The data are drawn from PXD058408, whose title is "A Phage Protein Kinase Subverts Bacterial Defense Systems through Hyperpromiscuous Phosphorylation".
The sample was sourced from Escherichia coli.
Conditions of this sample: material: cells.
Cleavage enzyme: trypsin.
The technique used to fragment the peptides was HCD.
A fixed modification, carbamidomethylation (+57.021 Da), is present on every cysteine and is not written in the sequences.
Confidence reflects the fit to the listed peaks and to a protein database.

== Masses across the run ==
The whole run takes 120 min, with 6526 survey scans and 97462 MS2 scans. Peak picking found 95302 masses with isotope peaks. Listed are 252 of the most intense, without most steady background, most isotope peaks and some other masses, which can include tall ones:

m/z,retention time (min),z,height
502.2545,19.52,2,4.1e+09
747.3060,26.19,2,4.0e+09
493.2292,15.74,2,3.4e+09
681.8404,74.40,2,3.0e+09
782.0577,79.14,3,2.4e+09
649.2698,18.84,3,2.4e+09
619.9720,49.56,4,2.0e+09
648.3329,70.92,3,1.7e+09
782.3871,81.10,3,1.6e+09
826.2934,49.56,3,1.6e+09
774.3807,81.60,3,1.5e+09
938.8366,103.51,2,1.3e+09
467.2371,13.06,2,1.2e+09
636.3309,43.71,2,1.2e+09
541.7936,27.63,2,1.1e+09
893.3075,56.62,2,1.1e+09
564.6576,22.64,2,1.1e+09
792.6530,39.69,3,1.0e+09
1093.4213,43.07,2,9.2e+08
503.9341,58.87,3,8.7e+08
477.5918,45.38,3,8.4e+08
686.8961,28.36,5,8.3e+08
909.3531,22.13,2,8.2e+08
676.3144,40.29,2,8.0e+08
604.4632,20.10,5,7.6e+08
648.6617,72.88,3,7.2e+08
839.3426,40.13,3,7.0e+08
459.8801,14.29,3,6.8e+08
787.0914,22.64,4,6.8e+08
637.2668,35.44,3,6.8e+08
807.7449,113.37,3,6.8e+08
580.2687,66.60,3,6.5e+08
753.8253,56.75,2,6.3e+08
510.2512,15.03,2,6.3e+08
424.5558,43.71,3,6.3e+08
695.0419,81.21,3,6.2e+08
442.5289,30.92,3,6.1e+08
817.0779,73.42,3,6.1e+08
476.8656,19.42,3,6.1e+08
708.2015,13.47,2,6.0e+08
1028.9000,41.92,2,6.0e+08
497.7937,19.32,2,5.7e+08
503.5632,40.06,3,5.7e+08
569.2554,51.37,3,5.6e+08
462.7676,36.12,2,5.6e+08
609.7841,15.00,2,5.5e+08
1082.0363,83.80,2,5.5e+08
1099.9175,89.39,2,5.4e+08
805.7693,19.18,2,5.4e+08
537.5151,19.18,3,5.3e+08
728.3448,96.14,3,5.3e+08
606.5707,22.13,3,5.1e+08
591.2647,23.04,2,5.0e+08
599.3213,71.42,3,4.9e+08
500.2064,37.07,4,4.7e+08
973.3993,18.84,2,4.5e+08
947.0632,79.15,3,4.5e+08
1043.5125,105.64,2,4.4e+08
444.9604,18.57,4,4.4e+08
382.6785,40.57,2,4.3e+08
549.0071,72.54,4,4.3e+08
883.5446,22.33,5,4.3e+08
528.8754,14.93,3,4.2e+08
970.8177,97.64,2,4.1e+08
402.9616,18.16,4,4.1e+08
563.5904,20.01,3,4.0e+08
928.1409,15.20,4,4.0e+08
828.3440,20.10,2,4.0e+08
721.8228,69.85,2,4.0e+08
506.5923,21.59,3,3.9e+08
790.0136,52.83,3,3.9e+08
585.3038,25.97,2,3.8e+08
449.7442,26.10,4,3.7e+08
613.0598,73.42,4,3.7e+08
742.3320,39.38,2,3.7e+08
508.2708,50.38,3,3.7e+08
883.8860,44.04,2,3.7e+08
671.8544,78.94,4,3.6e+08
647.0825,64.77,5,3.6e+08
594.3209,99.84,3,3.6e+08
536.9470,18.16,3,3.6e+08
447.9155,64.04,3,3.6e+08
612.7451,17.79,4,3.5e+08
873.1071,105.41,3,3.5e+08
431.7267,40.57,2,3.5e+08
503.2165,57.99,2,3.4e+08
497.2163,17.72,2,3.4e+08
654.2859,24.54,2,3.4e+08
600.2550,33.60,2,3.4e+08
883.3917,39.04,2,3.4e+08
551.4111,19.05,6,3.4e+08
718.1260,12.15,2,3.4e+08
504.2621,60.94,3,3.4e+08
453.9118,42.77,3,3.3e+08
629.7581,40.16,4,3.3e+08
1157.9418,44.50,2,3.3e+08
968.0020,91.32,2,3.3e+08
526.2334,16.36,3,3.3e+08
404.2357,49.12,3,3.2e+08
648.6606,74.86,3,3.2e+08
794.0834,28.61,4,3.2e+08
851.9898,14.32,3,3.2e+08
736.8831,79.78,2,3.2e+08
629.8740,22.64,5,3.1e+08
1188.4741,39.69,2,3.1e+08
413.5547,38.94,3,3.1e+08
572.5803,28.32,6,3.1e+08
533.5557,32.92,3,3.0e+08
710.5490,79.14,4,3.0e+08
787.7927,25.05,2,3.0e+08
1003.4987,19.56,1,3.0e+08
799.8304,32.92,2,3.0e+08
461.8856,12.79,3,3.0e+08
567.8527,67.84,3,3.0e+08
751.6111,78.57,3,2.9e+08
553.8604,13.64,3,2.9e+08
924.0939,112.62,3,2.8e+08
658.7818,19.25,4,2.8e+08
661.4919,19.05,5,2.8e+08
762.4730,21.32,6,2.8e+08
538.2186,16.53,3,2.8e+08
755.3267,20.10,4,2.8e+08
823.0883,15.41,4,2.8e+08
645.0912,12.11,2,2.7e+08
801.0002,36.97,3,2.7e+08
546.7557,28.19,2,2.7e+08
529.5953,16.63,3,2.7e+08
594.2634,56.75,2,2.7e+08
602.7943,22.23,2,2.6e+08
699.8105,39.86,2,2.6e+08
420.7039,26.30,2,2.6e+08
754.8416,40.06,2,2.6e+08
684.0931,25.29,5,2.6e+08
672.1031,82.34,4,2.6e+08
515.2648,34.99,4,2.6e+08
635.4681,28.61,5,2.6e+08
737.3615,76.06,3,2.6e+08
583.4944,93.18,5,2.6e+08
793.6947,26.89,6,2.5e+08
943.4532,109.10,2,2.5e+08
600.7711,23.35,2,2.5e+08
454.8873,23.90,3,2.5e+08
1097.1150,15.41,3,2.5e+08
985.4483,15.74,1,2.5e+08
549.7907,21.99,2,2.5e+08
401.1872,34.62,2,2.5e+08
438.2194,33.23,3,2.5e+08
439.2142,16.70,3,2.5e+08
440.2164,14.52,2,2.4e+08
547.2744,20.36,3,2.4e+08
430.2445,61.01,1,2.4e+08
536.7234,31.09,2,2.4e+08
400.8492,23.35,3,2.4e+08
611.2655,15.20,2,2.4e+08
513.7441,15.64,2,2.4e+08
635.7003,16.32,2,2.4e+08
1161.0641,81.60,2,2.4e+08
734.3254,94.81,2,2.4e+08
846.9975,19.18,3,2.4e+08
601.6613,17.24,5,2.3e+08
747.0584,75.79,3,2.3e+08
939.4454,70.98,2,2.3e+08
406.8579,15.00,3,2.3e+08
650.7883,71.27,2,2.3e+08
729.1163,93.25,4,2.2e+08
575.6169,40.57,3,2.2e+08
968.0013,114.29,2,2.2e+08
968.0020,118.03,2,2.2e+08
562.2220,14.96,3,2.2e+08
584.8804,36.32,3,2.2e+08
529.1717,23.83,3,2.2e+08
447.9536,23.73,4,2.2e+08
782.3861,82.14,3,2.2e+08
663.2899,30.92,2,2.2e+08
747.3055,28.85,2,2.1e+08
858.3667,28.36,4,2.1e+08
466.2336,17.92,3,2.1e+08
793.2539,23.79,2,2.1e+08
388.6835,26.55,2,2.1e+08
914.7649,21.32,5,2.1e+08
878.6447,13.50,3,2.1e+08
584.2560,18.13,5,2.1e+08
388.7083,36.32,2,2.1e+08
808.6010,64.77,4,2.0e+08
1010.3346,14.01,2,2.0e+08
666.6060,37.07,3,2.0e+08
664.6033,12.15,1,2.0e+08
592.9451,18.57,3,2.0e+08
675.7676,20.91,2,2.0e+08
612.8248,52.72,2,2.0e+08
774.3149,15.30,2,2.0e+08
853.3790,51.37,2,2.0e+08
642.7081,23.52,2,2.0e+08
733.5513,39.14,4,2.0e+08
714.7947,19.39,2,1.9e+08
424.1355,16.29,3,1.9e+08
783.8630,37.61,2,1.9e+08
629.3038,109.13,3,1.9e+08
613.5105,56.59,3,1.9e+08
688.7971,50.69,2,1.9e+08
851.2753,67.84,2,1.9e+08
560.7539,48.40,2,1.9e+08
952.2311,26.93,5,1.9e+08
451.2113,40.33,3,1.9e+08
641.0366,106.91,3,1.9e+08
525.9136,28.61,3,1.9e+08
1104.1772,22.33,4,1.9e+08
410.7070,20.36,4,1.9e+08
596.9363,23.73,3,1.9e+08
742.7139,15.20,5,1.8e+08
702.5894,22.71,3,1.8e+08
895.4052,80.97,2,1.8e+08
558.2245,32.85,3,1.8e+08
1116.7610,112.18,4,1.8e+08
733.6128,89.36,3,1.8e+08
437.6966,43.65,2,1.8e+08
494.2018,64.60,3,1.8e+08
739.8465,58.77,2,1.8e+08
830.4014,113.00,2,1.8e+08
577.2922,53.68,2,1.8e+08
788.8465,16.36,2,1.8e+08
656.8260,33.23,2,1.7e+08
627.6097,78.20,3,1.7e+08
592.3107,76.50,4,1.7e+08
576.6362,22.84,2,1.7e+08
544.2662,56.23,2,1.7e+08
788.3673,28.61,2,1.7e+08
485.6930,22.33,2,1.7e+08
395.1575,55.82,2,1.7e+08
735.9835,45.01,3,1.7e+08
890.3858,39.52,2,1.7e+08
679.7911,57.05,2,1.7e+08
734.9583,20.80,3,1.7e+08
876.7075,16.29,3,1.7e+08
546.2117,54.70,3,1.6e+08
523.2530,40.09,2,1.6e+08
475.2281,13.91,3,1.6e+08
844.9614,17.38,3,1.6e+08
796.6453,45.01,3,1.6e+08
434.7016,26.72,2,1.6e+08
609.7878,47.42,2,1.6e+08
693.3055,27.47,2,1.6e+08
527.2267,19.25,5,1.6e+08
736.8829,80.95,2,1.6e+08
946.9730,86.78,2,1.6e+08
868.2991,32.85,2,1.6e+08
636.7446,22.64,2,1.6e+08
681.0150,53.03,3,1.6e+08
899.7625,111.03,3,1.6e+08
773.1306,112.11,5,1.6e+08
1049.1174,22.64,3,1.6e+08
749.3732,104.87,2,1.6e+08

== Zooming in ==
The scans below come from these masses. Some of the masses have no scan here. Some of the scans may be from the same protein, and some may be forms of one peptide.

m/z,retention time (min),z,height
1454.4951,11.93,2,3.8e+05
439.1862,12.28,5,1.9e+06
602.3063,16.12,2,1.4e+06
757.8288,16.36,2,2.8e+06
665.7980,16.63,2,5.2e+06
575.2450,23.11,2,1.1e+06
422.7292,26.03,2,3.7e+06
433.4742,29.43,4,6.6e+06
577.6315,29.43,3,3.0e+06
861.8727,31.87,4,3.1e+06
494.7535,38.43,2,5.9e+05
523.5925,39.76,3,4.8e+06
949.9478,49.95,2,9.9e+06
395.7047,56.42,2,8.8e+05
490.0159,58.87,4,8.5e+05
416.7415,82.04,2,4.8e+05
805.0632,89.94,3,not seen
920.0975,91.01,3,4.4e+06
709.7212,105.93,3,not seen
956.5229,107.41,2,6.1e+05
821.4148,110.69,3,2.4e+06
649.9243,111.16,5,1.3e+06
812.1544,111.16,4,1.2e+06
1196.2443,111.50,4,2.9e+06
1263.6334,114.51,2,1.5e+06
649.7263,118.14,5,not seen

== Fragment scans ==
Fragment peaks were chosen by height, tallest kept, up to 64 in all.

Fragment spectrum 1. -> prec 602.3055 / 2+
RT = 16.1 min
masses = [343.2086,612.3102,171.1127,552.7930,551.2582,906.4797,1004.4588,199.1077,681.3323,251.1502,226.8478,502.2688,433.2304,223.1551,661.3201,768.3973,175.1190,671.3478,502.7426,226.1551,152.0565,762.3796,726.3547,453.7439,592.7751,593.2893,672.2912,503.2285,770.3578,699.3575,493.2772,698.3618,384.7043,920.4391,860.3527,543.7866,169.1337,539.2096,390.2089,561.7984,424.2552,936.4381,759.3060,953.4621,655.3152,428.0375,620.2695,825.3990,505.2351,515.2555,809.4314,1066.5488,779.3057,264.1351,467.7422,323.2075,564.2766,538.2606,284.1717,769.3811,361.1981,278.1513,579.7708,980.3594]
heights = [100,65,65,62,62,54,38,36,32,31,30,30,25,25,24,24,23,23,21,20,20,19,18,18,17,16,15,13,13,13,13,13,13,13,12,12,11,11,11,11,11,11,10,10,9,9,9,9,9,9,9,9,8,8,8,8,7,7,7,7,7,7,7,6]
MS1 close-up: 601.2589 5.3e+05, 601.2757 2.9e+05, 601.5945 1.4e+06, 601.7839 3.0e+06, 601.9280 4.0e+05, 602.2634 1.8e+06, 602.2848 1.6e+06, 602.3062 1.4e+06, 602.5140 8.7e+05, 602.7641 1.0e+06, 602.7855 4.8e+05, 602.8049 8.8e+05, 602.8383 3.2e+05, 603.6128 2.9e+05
Proposed peptide: HLQGHFAEHK
Probability correct: 0.60
Could also be: other (0.40)
Source protein: Small ribosomal subunit protein uS15 (rpsO, P0ADZ4), if the peptide is right
Peak annotations:
223.1551 → a2
251.1502 → b2
284.1717 → y2
361.1981 → b3-H2O
825.3990 → y7
920.4391 → b8
936.4381 → y8-NH3
953.4621 → y8
1066.5488 → y9

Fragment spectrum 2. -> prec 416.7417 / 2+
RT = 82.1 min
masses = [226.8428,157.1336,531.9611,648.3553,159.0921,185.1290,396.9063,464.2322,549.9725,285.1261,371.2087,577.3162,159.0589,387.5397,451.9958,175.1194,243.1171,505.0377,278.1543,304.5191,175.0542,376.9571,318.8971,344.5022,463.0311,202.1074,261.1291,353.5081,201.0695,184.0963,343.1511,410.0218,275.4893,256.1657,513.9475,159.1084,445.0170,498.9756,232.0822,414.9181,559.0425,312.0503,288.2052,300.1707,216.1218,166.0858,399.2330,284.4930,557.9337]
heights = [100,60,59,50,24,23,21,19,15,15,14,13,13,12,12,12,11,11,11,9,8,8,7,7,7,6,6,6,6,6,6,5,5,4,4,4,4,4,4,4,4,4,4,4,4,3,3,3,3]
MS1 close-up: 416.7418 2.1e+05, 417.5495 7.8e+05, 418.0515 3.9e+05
Proposed peptide: ALALWMK
Probability correct: 0.90
Source protein: Uncharacterized Nudix hydrolase YfcD (yfcD, P65558)
Peak annotations:
157.1336 → a2
159.0921 → imm. W
185.1290 → b2
256.1657 → b3
261.1291 → y2-NH3
278.1543 → y2
371.2087 → ALW internal
464.2322 → y3
577.3162 → y4
648.3553 → y5

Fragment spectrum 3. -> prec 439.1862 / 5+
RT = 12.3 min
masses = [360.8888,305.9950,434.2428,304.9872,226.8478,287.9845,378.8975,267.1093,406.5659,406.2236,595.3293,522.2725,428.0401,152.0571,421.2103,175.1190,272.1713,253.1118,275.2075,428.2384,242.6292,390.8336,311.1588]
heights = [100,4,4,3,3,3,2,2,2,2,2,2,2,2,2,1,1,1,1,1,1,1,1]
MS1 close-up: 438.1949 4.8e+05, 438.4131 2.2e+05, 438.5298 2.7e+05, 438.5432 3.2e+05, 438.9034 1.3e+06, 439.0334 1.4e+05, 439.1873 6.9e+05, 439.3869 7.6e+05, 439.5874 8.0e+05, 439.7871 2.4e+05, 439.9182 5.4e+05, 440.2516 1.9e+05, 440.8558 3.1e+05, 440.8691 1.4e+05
Proposed peptide: HEEHTPDNHEETDHHEAK
Probability correct: 0.60
Could also be: other (0.40)
Source protein: Uncharacterized protein YffL (yffL, P76543), if the peptide is right
Peak annotations:
242.6292 → y4 2+
267.1093 → b2
311.1588 → y5 2+

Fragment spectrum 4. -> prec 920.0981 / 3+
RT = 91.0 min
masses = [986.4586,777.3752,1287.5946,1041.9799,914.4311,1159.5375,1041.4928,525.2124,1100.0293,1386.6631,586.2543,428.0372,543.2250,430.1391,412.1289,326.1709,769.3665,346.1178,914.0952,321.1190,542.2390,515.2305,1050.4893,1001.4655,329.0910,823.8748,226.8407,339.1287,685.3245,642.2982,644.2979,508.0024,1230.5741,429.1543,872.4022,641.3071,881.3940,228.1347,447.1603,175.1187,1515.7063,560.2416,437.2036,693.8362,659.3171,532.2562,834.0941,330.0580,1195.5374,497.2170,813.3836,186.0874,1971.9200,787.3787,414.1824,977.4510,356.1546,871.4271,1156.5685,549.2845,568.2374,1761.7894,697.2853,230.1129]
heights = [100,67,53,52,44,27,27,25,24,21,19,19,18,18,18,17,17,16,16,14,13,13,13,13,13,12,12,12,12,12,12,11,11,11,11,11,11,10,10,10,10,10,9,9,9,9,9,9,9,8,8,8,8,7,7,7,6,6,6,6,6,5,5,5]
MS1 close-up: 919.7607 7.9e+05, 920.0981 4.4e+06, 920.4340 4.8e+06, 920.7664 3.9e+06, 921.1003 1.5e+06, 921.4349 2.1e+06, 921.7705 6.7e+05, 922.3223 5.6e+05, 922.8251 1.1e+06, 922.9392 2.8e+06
Proposed peptide: QGCTIVQPLDMEVGAGTSHPMTCLR
Probability correct: 0.99
Source protein: Glycine--tRNA ligase alpha subunit (glyQ, P67026)
Peak annotations:
175.1187 → y1
186.0874 → b2
228.1347 → VQ internal
230.1129 → AGT internal
326.1709 → PLD internal
329.0910 → b3-NH3
346.1178 → b3
429.1543 → b4-H2O
430.1391 → b4-NH3
447.1603 → b4
532.2562 → y4-NH3
542.2390 → b5-H2O
543.2250 → b5-NH3
549.2845 → y4
586.2543 → PLDME internal
641.3071 → b6-H2O
642.2982 → b6-NH3
644.2979 → y12 2+
659.3171 → b6
685.3245 → y13-NH3 2+
693.8362 → y13 2+
769.3665 → b7-H2O
777.3752 → y6
787.3787 → b7
823.8748 → y15 2+
881.3940 → y16 2+
914.0952 → precursor-H2O 3+
914.4311 → y7
977.4510 → y18-H2O 2+
986.4586 → y18 2+
1001.4655 → y8
1041.4928 → y19-H2O 2+
1041.9799 → y19-NH3 2+
1050.4893 → y19 2+
1100.0293 → y20 2+
1156.5685 → y21 2+
1159.5375 → y10
1230.5741 → y11
1287.5946 → y12
1386.6631 → y13
1515.7063 → y14
1761.7894 → y16
1971.9200 → y18

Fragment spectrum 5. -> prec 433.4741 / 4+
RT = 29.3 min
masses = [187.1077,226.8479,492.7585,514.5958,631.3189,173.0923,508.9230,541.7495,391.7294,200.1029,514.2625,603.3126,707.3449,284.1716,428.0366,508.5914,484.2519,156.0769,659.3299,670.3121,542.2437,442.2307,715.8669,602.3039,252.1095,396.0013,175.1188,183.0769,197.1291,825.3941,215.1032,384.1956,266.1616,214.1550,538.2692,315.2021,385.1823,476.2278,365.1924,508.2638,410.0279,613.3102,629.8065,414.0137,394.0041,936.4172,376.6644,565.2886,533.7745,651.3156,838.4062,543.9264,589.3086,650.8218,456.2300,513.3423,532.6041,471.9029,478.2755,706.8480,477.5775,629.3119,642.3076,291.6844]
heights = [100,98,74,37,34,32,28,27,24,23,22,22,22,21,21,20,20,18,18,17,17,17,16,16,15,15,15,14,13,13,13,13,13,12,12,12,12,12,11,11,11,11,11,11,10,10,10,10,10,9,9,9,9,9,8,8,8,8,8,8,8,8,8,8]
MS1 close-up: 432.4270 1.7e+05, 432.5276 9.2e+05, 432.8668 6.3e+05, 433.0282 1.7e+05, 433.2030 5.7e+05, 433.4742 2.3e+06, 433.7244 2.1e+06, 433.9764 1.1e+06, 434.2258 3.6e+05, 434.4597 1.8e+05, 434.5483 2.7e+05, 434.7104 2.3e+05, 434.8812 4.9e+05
Proposed peptide: TAQINHLQGHFAEHK
Probability correct: 0.99
Source protein: Small ribosomal subunit protein uS15 (rpsO, P0ADZ4)
Peak annotations:
173.0923 → b2
266.1616 → y2-H2O
284.1716 → y2
365.1924 → INH internal
477.5775 → y12 3+
478.2755 → INHL internal
484.2519 → y4
533.7745 → y9 2+
602.3039 → y10 2+
613.3102 → y5-H2O
631.3189 → y5
651.3156 → b12-NH3 2+
659.3299 → y11 2+
715.8669 → y12 2+
825.3941 → y7

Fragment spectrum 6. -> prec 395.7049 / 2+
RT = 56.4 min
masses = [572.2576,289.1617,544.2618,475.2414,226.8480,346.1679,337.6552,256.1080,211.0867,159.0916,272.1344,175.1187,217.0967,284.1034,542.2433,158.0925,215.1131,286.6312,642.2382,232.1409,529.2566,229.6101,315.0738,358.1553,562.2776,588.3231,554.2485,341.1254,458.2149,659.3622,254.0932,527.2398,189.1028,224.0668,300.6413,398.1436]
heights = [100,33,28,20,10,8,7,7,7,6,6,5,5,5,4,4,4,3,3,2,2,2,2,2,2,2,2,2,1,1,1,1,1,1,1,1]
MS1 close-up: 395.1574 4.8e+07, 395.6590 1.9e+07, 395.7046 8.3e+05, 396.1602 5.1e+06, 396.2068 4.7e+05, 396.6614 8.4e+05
Proposed peptide: MALWGGR
Probability correct: 0.99
Source protein: Argininosuccinate lyase (argH, Q8X730)
Peak annotations:
158.0925 → y1-NH3
159.0916 → imm. W
175.1187 → y1
215.1131 → y2-NH3
229.6101 → y4-NH3 2+
232.1409 → y2
272.1344 → y3-NH3
289.1617 → y3
458.2149 → y4-NH3
475.2414 → y4
588.3231 → y5
659.3622 → y6

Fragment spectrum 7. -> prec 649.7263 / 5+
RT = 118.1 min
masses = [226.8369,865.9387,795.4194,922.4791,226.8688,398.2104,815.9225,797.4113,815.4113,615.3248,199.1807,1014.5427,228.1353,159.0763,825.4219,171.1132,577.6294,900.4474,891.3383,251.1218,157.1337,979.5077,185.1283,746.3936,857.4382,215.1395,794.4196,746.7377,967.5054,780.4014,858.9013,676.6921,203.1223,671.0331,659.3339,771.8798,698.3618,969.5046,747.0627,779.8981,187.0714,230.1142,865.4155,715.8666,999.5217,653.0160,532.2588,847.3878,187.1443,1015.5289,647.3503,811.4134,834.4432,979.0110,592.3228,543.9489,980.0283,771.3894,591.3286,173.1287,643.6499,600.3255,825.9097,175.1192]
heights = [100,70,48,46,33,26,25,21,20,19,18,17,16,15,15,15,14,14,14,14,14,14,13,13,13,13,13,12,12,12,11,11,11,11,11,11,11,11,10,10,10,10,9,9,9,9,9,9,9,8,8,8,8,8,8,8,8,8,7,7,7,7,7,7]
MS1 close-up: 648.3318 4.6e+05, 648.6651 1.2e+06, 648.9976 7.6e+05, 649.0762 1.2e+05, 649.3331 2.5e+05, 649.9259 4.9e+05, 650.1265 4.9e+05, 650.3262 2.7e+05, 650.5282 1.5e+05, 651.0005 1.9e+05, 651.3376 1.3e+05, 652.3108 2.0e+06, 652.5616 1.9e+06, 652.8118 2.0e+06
Proposed peptide: DANDTGSTEVQVALLTAQINHLQGHFAEHK
Probability correct: 0.90
Source protein: Small ribosomal subunit protein uS15 (rpsO, P0ADZ4)
Peak annotations:
159.0763 → a2
187.0714 → b2
543.9489 → y14 3+
577.6294 → y15 3+
615.3248 → y16 3+
653.0160 → y17 3+
659.3339 → y11 2+
676.6921 → y18 3+
715.8666 → y12 2+
771.3894 → y13-NH3 2+
779.8981 → y13 2+
780.4014 → y13 2+ isotope
815.4113 → y14 2+
857.4382 → y15-NH3 2+
865.9387 → y15 2+
891.3383 → b9
922.4791 → y16 2+
979.0110 → y17 2+
979.5077 → y17 2+ isotope
1014.5427 → y18 2+

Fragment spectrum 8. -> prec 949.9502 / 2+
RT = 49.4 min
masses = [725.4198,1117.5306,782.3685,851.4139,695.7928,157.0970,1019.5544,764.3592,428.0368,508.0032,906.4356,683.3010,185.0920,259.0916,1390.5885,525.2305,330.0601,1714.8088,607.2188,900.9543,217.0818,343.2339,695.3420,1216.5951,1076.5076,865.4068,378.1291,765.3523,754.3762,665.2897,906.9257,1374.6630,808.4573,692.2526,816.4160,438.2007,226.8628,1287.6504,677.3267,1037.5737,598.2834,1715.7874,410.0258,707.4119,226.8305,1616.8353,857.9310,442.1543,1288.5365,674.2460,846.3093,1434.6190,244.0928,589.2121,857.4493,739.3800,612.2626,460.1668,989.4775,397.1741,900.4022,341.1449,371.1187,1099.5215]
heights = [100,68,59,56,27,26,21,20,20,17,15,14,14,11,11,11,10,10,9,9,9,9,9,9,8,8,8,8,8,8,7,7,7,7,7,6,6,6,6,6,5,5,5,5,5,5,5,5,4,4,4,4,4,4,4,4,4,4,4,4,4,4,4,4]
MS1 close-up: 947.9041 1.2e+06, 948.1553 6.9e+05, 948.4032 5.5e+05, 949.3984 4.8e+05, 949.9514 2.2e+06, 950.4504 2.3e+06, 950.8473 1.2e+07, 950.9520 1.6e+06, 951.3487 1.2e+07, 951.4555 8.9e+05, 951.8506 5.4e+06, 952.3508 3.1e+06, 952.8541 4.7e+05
Proposed peptide: no reliable match

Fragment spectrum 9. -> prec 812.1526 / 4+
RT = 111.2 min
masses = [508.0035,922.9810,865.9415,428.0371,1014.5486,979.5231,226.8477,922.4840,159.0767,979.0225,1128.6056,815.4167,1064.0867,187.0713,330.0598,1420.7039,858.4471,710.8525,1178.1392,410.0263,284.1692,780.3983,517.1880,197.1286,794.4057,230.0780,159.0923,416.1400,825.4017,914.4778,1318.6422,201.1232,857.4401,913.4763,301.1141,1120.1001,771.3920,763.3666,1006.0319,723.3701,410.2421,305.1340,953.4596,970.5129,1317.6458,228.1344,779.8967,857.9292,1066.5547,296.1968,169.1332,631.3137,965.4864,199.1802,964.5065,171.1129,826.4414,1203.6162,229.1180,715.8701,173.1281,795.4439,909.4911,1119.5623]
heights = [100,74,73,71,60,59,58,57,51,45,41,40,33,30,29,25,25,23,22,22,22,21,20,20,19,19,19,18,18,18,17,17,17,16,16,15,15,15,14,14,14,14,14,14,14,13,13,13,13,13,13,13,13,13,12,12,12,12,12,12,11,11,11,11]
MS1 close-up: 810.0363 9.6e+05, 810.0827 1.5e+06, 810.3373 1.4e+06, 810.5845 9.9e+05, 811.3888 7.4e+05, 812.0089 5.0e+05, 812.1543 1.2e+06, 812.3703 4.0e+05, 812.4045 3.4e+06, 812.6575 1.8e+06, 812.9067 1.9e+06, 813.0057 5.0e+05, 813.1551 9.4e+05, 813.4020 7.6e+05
Compared with scan 7, this peptide measures about 0.99 Da heavier. Shared peaks include scan 7's b2, y12 2+, y13 2+, y14 2+, y15 2+, y16 2+, y17 2+ and y18 2+.
Proposed peptide: DANDTGSTEVQ[+0.9840]VALLTAQINHLQGHFAEHK
Probability correct: 0.95
Source protein: Small ribosomal subunit protein uS15 (rpsO, P0ADZ4)
Peak annotations:
159.0767 → a2
171.1129 → VA internal
187.0713 → b2
201.1232 → EV-CO internal
228.1344 → IN internal
229.1180 → EV internal
230.0780 → ND internal
284.1692 → y2
301.1141 → b3
416.1400 → b4
517.1880 → b5
631.3137 → y5
715.8701 → y12 2+
771.3920 → y13-NH3 2+
779.8967 → y13 2+
780.3983 → y13 2+ isotope
815.4167 → y14 2+
825.4017 → y7
857.4401 → y15-NH3 2+
865.9415 → y15 2+
913.4763 → y16-H2O 2+
922.4840 → y16 2+
922.9810 → y16 2+ isotope
953.4596 → y8
970.5129 → y17-NH3 2+
979.0225 → y17 2+
979.5231 → y17 2+ isotope
1006.0319 → y18-NH3 2+
1014.5486 → y18 2+
1064.0867 → y19 2+
1066.5547 → y9
1120.1001 → y20-NH3 2+
1128.6056 → y20 2+
1178.1392 → y21 2+
1203.6162 → y10
1317.6458 → y11
1318.6422 → y11 isotope

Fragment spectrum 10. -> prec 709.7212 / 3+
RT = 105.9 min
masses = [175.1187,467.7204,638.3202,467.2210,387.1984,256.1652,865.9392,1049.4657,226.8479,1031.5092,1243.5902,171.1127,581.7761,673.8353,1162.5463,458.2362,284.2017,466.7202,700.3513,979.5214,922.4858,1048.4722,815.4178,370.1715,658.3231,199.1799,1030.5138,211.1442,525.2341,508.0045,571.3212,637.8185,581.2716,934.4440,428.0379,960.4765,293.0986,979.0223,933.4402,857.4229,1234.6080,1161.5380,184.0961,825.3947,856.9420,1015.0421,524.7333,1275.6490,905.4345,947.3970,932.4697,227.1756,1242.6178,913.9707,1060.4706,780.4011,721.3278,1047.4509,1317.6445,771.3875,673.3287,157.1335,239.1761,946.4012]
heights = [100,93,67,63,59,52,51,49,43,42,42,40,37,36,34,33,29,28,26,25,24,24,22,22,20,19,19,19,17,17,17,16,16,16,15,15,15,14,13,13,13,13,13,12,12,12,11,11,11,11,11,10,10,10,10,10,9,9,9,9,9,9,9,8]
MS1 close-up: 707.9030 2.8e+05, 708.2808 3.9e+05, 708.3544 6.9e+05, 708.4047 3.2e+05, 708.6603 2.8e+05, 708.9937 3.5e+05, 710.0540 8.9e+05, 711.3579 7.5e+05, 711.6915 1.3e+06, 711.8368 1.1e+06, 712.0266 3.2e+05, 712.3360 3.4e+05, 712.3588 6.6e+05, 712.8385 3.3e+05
Relative to scan 7, this peptide measures about 1117.45 Da lighter. Shared peaks include that scan's y14 2+, y15 2+ and y17 2+.
Proposed peptide: VALLTAQINHLQGHFAEHK
Probability correct: 0.90
Source protein: Small ribosomal subunit protein uS15 (rpsO, P0ADZ4)
Peak annotations:
171.1127 → b2
467.2210 → y4-NH3
771.3875 → y13-NH3 2+
815.4178 → y14 2+
825.3947 → y7
856.9420 → y15-H2O 2+
857.4229 → y15-NH3 2+
865.9392 → y15 2+
913.9707 → b17-NH3 2+
922.4858 → b17 2+
979.0223 → y17 2+
979.5214 → y17 2+ isotope
1317.6445 → y11

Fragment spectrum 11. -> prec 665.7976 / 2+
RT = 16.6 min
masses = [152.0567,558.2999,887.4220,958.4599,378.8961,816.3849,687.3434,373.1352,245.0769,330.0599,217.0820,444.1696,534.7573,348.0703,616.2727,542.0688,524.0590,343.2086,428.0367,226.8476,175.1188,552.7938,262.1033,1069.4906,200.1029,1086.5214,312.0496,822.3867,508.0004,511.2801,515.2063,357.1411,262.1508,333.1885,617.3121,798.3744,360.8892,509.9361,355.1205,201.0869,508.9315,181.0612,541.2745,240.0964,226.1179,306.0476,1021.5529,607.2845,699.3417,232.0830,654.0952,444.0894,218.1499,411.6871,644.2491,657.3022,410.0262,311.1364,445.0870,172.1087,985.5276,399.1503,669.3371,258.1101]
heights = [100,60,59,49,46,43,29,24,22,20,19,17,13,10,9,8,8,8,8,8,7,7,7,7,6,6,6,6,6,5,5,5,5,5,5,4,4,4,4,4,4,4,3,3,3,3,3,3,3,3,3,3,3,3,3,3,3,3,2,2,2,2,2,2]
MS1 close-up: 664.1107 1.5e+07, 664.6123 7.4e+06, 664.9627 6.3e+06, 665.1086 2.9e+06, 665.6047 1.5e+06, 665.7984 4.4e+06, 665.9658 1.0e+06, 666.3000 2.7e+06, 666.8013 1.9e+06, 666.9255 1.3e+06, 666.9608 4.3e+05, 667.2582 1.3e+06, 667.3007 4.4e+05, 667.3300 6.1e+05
Proposed peptide: DEQAAEEPQASR
Probability correct: 0.99
Source protein: Zinc/cadmium/lead-transporting P-type ATPase (zntA, P37617)
Peak annotations:
172.1087 → QA-CO internal
175.1188 → y1
200.1029 → QA internal
201.0869 → AE internal
217.0820 → a2
226.1179 → PQ internal
240.0964 → EQ-H2O internal
245.0769 → b2
258.1101 → EQ internal
262.1508 → y2
333.1885 → y3
373.1352 → b3
444.1696 → b4
515.2063 → b5
534.7573 → y10-H2O 2+
541.2745 → y5-NH3
558.2999 → y5
644.2491 → b6
669.3371 → y6-H2O
687.3434 → y6
798.3744 → y7-H2O
816.3849 → y7
887.4220 → y8
958.4599 → y9
1069.4906 → y10-NH3
1086.5214 → y10

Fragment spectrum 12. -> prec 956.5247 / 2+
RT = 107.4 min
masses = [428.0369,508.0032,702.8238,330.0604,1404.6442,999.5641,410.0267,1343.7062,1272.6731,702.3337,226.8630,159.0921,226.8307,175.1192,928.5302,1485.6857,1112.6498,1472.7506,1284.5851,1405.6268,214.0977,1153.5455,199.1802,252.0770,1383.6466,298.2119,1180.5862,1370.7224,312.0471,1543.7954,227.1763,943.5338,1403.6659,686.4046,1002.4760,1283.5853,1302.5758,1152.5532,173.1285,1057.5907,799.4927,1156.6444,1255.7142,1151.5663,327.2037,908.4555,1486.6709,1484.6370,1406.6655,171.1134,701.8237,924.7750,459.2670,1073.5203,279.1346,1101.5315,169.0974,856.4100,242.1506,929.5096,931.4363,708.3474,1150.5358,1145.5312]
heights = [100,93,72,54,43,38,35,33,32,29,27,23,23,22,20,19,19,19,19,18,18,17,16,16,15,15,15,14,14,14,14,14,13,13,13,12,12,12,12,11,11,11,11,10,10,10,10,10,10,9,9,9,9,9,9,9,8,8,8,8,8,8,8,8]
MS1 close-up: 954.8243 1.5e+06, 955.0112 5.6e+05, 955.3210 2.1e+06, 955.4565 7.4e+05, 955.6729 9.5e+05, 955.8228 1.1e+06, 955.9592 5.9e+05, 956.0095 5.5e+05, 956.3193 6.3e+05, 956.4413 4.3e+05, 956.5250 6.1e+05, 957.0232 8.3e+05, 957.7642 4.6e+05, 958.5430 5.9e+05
Proposed peptide: LIAAAEACIAELNLNAVR
Probability correct: 0.99
Source protein: 5'-methylthioadenosine/S-adenosylhomocysteine nucleosidase (mtnN, P0AF14)
Peak annotations:
175.1192 → y1
199.1802 → a2
227.1763 → b2
298.2119 → b3
327.2037 → IAAA internal
459.2670 → y4
686.4046 → y6
799.4927 → y7
928.5302 → y8
999.5641 → y9
1112.6498 → y10
1272.6731 → y11
1343.7062 → y12
1472.7506 → y13
1543.7954 → y14

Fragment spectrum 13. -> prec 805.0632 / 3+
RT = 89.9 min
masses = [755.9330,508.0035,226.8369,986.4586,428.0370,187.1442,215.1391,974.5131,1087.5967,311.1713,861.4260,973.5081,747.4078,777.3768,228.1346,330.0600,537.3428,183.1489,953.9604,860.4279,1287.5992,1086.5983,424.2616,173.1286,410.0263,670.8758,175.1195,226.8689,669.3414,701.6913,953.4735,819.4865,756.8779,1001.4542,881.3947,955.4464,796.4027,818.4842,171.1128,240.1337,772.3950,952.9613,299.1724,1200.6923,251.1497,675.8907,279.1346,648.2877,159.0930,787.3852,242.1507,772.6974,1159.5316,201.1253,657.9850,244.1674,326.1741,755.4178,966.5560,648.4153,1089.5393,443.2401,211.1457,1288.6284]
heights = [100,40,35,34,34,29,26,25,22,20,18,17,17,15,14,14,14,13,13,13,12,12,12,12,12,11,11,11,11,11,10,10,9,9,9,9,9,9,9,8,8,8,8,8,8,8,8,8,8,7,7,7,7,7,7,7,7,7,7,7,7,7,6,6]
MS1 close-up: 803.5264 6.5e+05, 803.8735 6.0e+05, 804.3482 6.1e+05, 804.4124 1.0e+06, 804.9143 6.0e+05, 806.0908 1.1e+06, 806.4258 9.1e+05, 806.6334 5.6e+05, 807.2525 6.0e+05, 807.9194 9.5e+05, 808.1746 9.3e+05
Against scan 4, the neutral mass is about 345.10 Da lighter. Shared peaks include that scan's y1, y6, y8, y10, y12, y16 2+ and y18 2+.
Proposed peptide: TIVQPLDMEVGAGTSHPMTCLR
Probability correct: 0.90
Source protein: Glycine--tRNA ligase alpha subunit (glyQ, P67026)
Peak annotations:
175.1195 → y1
187.1442 → a2
215.1391 → b2
424.2616 → b4-H2O
777.3768 → y6
881.3947 → y16 2+
986.4586 → y18 2+
1001.4542 → y8
1159.5316 → y10
1287.5992 → y12

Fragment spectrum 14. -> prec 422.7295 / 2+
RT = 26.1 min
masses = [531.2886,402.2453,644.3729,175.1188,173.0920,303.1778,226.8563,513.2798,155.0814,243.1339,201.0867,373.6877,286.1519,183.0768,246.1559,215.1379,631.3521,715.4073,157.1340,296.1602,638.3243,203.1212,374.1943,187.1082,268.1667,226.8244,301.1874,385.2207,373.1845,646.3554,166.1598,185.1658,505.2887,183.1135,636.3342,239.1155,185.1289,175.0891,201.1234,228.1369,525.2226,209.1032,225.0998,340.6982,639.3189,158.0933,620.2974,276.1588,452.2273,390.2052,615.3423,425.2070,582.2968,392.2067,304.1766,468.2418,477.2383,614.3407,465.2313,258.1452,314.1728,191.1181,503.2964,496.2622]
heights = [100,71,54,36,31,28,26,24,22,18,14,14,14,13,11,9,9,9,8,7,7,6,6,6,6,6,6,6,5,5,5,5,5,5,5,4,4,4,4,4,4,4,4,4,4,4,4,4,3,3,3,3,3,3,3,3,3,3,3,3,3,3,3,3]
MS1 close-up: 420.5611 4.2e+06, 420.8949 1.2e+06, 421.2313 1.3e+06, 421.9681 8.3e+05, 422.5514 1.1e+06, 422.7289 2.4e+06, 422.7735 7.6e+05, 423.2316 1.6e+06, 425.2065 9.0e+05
Proposed peptide: EALEVQR
Probability correct: 0.99
Source protein: Aminomethyltransferase (gcvT, P27248)
Peak annotations:
157.1340 → AL-CO internal
158.0933 → y1-NH3
173.0920 → a2
175.1188 → y1
183.0768 → b2-H2O
185.1289 → AL internal
201.0867 → b2
215.1379 → LE-CO internal
243.1339 → LE internal
286.1519 → y2-NH3
296.1602 → b3-H2O
303.1778 → y2
314.1728 → b3
385.2207 → y3-NH3
402.2453 → y3
425.2070 → b4-H2O
513.2798 → y4-H2O
531.2886 → y4
644.3729 → y5
715.4073 → y6

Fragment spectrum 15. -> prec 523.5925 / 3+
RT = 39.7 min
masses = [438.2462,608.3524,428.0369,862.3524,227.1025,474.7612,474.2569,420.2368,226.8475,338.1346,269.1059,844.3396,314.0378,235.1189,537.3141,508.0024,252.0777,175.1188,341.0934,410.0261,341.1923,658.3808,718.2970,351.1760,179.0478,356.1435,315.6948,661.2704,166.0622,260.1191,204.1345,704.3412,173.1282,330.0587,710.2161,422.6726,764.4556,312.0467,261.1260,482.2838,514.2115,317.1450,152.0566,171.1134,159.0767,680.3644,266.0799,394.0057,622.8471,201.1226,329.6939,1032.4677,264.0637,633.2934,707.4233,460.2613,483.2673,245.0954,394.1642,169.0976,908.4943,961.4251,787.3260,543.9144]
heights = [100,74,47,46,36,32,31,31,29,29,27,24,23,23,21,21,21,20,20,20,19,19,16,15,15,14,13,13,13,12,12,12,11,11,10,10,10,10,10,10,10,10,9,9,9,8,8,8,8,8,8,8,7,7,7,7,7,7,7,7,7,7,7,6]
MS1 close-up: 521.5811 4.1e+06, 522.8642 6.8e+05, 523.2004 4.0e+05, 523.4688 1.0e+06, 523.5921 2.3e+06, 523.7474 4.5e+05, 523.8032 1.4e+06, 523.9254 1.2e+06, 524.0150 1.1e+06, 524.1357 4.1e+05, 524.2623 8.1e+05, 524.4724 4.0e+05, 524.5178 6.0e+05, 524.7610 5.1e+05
Proposed peptide: MHSTGFGSGVAVPHGK
Probability correct: 0.99
Source protein: PTS system fructose-like EIIA component (frvA, P32155)
Peak annotations:
159.0767 → TG internal
171.1134 → VA internal
204.1345 → y2
235.1189 → PH internal
269.1059 → b2
338.1346 → b3-H2O
341.1923 → y3
356.1435 → b3
394.1642 → b8-H2O 2+
420.2368 → y4-H2O
422.6726 → b9-H2O 2+
438.2462 → y4
514.2115 → b5
537.3141 → y5
608.3524 → y6
661.2704 → b6
707.4233 → y7
718.2970 → b7
764.4556 → y8
787.3260 → b8-H2O
844.3396 → b9-H2O
862.3524 → b9
908.4943 → y10
961.4251 → b10
1032.4677 → b11

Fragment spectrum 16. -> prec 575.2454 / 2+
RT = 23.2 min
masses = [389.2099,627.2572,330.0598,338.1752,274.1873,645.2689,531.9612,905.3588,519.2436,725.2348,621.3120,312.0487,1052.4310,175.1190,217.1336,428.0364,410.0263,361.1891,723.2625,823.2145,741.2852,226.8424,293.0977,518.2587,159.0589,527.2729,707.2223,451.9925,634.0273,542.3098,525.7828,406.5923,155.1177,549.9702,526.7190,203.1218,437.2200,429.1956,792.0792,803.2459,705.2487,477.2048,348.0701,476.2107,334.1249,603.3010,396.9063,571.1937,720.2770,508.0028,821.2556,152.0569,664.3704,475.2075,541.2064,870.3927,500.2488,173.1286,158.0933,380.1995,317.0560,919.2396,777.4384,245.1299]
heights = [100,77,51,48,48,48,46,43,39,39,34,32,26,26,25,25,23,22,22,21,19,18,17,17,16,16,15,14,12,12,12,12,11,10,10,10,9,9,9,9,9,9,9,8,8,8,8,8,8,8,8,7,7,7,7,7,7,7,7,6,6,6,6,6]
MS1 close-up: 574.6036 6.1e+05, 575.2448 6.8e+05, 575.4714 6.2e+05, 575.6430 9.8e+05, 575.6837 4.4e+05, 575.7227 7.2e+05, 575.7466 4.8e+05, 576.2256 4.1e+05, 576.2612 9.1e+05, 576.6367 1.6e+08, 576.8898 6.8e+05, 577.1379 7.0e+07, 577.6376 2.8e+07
Proposed peptide: PFGQEDDEGR
Probability correct: 0.85
Could also be: other (0.15)
Peak annotations:
158.0933 → y1-NH3
175.1190 → y1
217.1336 → a2
245.1299 → b2
361.1891 → y3
476.2107 → y4
526.7190 → y9 2+
720.2770 → y6
905.3588 → y8
1052.4310 → y9

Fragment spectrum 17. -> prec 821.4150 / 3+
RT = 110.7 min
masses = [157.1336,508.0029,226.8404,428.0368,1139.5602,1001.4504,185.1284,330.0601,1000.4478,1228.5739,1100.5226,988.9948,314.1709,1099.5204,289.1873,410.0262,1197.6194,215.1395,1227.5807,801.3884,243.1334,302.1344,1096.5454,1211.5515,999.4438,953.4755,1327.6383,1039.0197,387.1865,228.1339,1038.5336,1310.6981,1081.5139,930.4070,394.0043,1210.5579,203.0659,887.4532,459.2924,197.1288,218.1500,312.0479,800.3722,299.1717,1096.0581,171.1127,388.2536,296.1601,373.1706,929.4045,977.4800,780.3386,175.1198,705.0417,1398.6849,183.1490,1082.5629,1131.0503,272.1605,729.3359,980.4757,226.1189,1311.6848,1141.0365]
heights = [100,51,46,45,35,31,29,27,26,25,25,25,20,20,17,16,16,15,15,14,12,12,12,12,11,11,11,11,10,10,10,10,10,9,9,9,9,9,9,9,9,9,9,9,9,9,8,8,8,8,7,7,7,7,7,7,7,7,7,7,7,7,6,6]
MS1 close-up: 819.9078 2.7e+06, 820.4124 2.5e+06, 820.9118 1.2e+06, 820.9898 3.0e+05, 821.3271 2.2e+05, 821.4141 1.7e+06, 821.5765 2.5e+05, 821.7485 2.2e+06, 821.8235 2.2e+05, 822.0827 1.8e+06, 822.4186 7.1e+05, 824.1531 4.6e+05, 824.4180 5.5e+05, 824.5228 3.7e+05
Proposed peptide: AISDVADQQSHLSFDEFLAVAAK
Probability correct: 0.99
Source protein: 5'-methylthioadenosine/S-adenosylhomocysteine nucleosidase (mtnN, P0AF14)
Peak annotations:
157.1336 → a2
185.1284 → b2
218.1500 → y2
272.1605 → b3
289.1873 → y3
302.1344 → SDV internal
373.1706 → SDVA internal
387.1865 → b4
388.2536 → y4
459.2924 → y5
800.3722 → b8
887.4532 → y16-NH3 2+
953.4755 → y17 2+
980.4757 → y18-NH3 2+
988.9948 → y18 2+
1038.5336 → y19 2+
1096.0581 → y20 2+
1131.0503 → y21-NH3 2+
1139.5602 → y21 2+
1197.6194 → y11
1310.6981 → y12

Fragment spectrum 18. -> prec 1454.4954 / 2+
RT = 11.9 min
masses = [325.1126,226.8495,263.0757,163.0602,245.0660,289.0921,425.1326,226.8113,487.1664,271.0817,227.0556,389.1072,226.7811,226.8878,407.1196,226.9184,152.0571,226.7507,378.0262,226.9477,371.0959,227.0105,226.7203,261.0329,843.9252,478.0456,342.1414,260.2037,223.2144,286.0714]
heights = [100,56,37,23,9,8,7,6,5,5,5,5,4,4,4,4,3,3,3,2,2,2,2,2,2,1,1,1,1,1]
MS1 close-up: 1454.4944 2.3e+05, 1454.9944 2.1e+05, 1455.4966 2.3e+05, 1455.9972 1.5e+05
Proposed peptide: no reliable match

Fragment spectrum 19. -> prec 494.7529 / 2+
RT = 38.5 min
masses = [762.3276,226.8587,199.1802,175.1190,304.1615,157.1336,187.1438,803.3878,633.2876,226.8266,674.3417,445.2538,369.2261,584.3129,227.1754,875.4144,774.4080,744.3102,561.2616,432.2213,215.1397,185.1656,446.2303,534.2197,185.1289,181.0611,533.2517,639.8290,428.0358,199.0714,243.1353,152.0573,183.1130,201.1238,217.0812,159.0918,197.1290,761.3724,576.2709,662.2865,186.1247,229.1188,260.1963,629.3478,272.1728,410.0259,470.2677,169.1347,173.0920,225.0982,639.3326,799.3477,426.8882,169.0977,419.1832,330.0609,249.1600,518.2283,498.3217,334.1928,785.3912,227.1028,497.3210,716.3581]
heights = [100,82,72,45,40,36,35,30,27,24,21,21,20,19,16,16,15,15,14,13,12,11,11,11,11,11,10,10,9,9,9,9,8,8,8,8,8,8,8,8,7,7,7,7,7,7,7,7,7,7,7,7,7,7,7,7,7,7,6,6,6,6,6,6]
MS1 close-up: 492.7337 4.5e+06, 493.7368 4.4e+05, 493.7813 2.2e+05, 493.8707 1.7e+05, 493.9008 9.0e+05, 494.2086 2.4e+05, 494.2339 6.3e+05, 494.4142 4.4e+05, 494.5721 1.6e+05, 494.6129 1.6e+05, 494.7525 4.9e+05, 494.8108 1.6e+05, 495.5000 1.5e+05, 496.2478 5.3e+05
Proposed peptide: LIEEAEER
Probability correct: 0.98
Source protein: Zinc/cadmium/lead-transporting P-type ATPase (zntA, P37617)
Peak annotations:
175.1190 → y1
199.1802 → a2
227.1754 → b2
304.1615 → y2
633.2876 → y5
744.3102 → y6-H2O
762.3276 → y6
875.4144 → y7

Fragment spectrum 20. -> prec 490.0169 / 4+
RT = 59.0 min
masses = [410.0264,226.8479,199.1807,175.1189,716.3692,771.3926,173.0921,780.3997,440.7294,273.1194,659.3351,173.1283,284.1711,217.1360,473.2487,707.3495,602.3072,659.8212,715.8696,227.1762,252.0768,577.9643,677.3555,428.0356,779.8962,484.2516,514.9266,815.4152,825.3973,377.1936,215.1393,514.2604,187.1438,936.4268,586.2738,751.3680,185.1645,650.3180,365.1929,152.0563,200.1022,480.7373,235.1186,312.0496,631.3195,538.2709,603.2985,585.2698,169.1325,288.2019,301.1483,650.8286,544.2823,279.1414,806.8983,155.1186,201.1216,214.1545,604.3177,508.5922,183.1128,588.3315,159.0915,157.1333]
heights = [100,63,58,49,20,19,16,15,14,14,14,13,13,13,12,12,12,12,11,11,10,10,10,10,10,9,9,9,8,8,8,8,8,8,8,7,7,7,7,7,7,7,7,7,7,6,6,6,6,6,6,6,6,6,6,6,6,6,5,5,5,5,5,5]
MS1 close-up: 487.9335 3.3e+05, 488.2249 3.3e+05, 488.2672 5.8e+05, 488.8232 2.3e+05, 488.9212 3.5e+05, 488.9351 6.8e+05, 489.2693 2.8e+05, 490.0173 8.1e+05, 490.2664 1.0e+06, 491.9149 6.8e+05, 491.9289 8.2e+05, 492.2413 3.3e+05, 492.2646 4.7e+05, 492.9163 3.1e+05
Relative to scan 5, the neutral mass is about 226.17 Da heavier. Shared peaks include that scan's y2, y4, y5, y7, y10 2+, y11 2+ and y12 2+.
Proposed peptide: LLTAQINHLQGHFAEHK
Probability correct: 0.99
Source protein: Small ribosomal subunit protein uS15 (rpsO, P0ADZ4)
Peak annotations:
199.1807 → a2
227.1762 → b2
284.1711 → y2
301.1483 → TAQ internal
365.1929 → INH internal
484.2516 → y4
602.3072 → y10 2+
604.3177 → b16 3+
631.3195 → y5
650.3180 → y11-H2O 2+
659.3351 → y11 2+
707.3495 → y12-NH3 2+
715.8696 → y12 2+
771.3926 → y13-NH3 2+
779.8962 → y13 2+
780.3997 → y13 2+ isotope
806.8983 → y14-NH3 2+
815.4152 → y14 2+
825.3973 → y7
936.4268 → y8-NH3

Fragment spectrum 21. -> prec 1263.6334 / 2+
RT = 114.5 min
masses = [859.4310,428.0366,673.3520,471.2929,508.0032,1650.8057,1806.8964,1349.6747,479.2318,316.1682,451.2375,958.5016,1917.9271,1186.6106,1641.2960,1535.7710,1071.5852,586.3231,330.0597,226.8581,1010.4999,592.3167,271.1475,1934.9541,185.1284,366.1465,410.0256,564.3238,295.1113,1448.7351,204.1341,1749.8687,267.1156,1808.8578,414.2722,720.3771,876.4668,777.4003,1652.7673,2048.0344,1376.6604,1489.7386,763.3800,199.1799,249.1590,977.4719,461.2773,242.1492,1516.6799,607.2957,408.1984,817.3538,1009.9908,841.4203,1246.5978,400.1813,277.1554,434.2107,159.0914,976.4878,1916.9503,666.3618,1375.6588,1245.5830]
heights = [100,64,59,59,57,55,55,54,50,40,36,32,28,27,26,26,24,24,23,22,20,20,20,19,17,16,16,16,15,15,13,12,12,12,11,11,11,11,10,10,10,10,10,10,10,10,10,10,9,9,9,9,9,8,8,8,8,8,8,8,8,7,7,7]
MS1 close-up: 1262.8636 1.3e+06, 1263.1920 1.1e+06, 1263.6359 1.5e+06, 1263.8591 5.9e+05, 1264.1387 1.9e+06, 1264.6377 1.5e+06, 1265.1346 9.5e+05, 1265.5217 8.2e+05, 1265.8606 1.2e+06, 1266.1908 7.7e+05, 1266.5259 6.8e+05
Proposed peptide: LAMYIQGVDSVYDLVWSDGPLGK
Probability correct: 0.99
Source protein: Glycine--tRNA ligase alpha subunit (glyQ, P67026)
Peak annotations:
159.0914 → imm. W
185.1284 → b2
204.1341 → y2
242.1492 → IQ internal
249.1590 → YI-CO internal
267.1156 → MY-CO internal
277.1554 → YI internal
295.1113 → MY internal
316.1682 → b3
366.1465 → AMY internal
400.1813 → QGVD internal
408.1984 → MYI internal
414.2722 → y4
451.2375 → a4
471.2929 → y5
479.2318 → b4
564.3238 → a5
586.3231 → y6
592.3167 → b5
673.3520 → y7
720.3771 → b6
777.4003 → b7
841.4203 → y8-H2O
859.4310 → y8
876.4668 → b8
958.5016 → y9
1071.5852 → y10
1186.6106 → y11
1349.6747 → y12
1448.7351 → y13
1535.7710 → y14
1650.8057 → y15
1749.8687 → y16
1806.8964 → y17
1916.9503 → y18-H2O
1917.9271 → y18-NH3
1934.9541 → y18
2048.0344 → y19

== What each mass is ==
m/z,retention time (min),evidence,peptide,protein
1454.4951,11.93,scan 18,unknown,-
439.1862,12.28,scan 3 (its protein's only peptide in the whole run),HEEHTPDNHEETDHHEAK (uncertain),"yffL, if the peptide is right (rests on one peptide)"
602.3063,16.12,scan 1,HLQGHFAEHK (uncertain),"rpsO, if the peptide is right"
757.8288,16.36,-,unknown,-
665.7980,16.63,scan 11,DEQAAEEPQASR,zntA
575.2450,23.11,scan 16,PFGQEDDEGR,-
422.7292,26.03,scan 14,EALEVQR,gcvT
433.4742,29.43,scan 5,TAQINHLQGHFAEHK,rpsO
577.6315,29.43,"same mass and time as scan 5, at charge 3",TAQINHLQGHFAEHK,rpsO
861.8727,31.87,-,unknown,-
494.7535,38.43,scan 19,LIEEAEER,zntA
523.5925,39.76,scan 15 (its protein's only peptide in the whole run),MHSTGFGSGVAVPHGK,frvA (rests on one peptide)
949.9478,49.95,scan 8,unknown,-
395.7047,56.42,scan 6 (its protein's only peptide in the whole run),MALWGGR,argH (rests on one peptide)
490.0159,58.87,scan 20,LLTAQINHLQGHFAEHK,rpsO
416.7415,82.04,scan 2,ALALWMK,yfcD
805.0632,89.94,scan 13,TIVQPLDMEVGAGTSHPMTCLR,glyQ
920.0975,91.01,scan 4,QGCTIVQPLDMEVGAGTSHPMTCLR,glyQ
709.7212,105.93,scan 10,VALLTAQINHLQGHFAEHK,rpsO
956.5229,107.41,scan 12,LIAAAEACIAELNLNAVR,mtnN
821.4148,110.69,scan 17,AISDVADQQSHLSFDEFLAVAAK,mtnN
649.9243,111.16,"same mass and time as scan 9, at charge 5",DANDTGSTEVQ[+0.9840]VALLTAQINHLQGHFAEHK,rpsO
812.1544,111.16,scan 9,DANDTGSTEVQ[+0.9840]VALLTAQINHLQGHFAEHK,rpsO
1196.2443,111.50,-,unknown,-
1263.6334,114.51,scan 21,LAMYIQGVDSVYDLVWSDGPLGK,glyQ
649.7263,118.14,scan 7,DANDTGSTEVQVALLTAQINHLQGHFAEHK,rpsO

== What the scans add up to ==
- Scans 4, 13 and 21: 3 peptides of Glycine--tRNA ligase alpha subunit (glyQ, P67026). These scans cover residues 23-47 and 170-192 of its 303 residues.
- Scans 5, 7, 9, 10 and 20: 4 peptides of Small ribosomal subunit protein uS15 (rpsO, P0ADZ4). These scans cover residues 18-47 of its 89 residues. Scan 1 may belong here too.
- Scans 11 and 19: 2 peptides of Zinc/cadmium/lead-transporting P-type ATPase (zntA, P37617). These scans cover residues 113-124 and 332-339 of its 732 residues.
- Scans 12 and 17: 2 peptides of 5'-methylthioadenosine/S-adenosylhomocysteine nucleosidase (mtnN, P0AF14). These scans cover residues 125-142 and 194-216 of its 232 residues.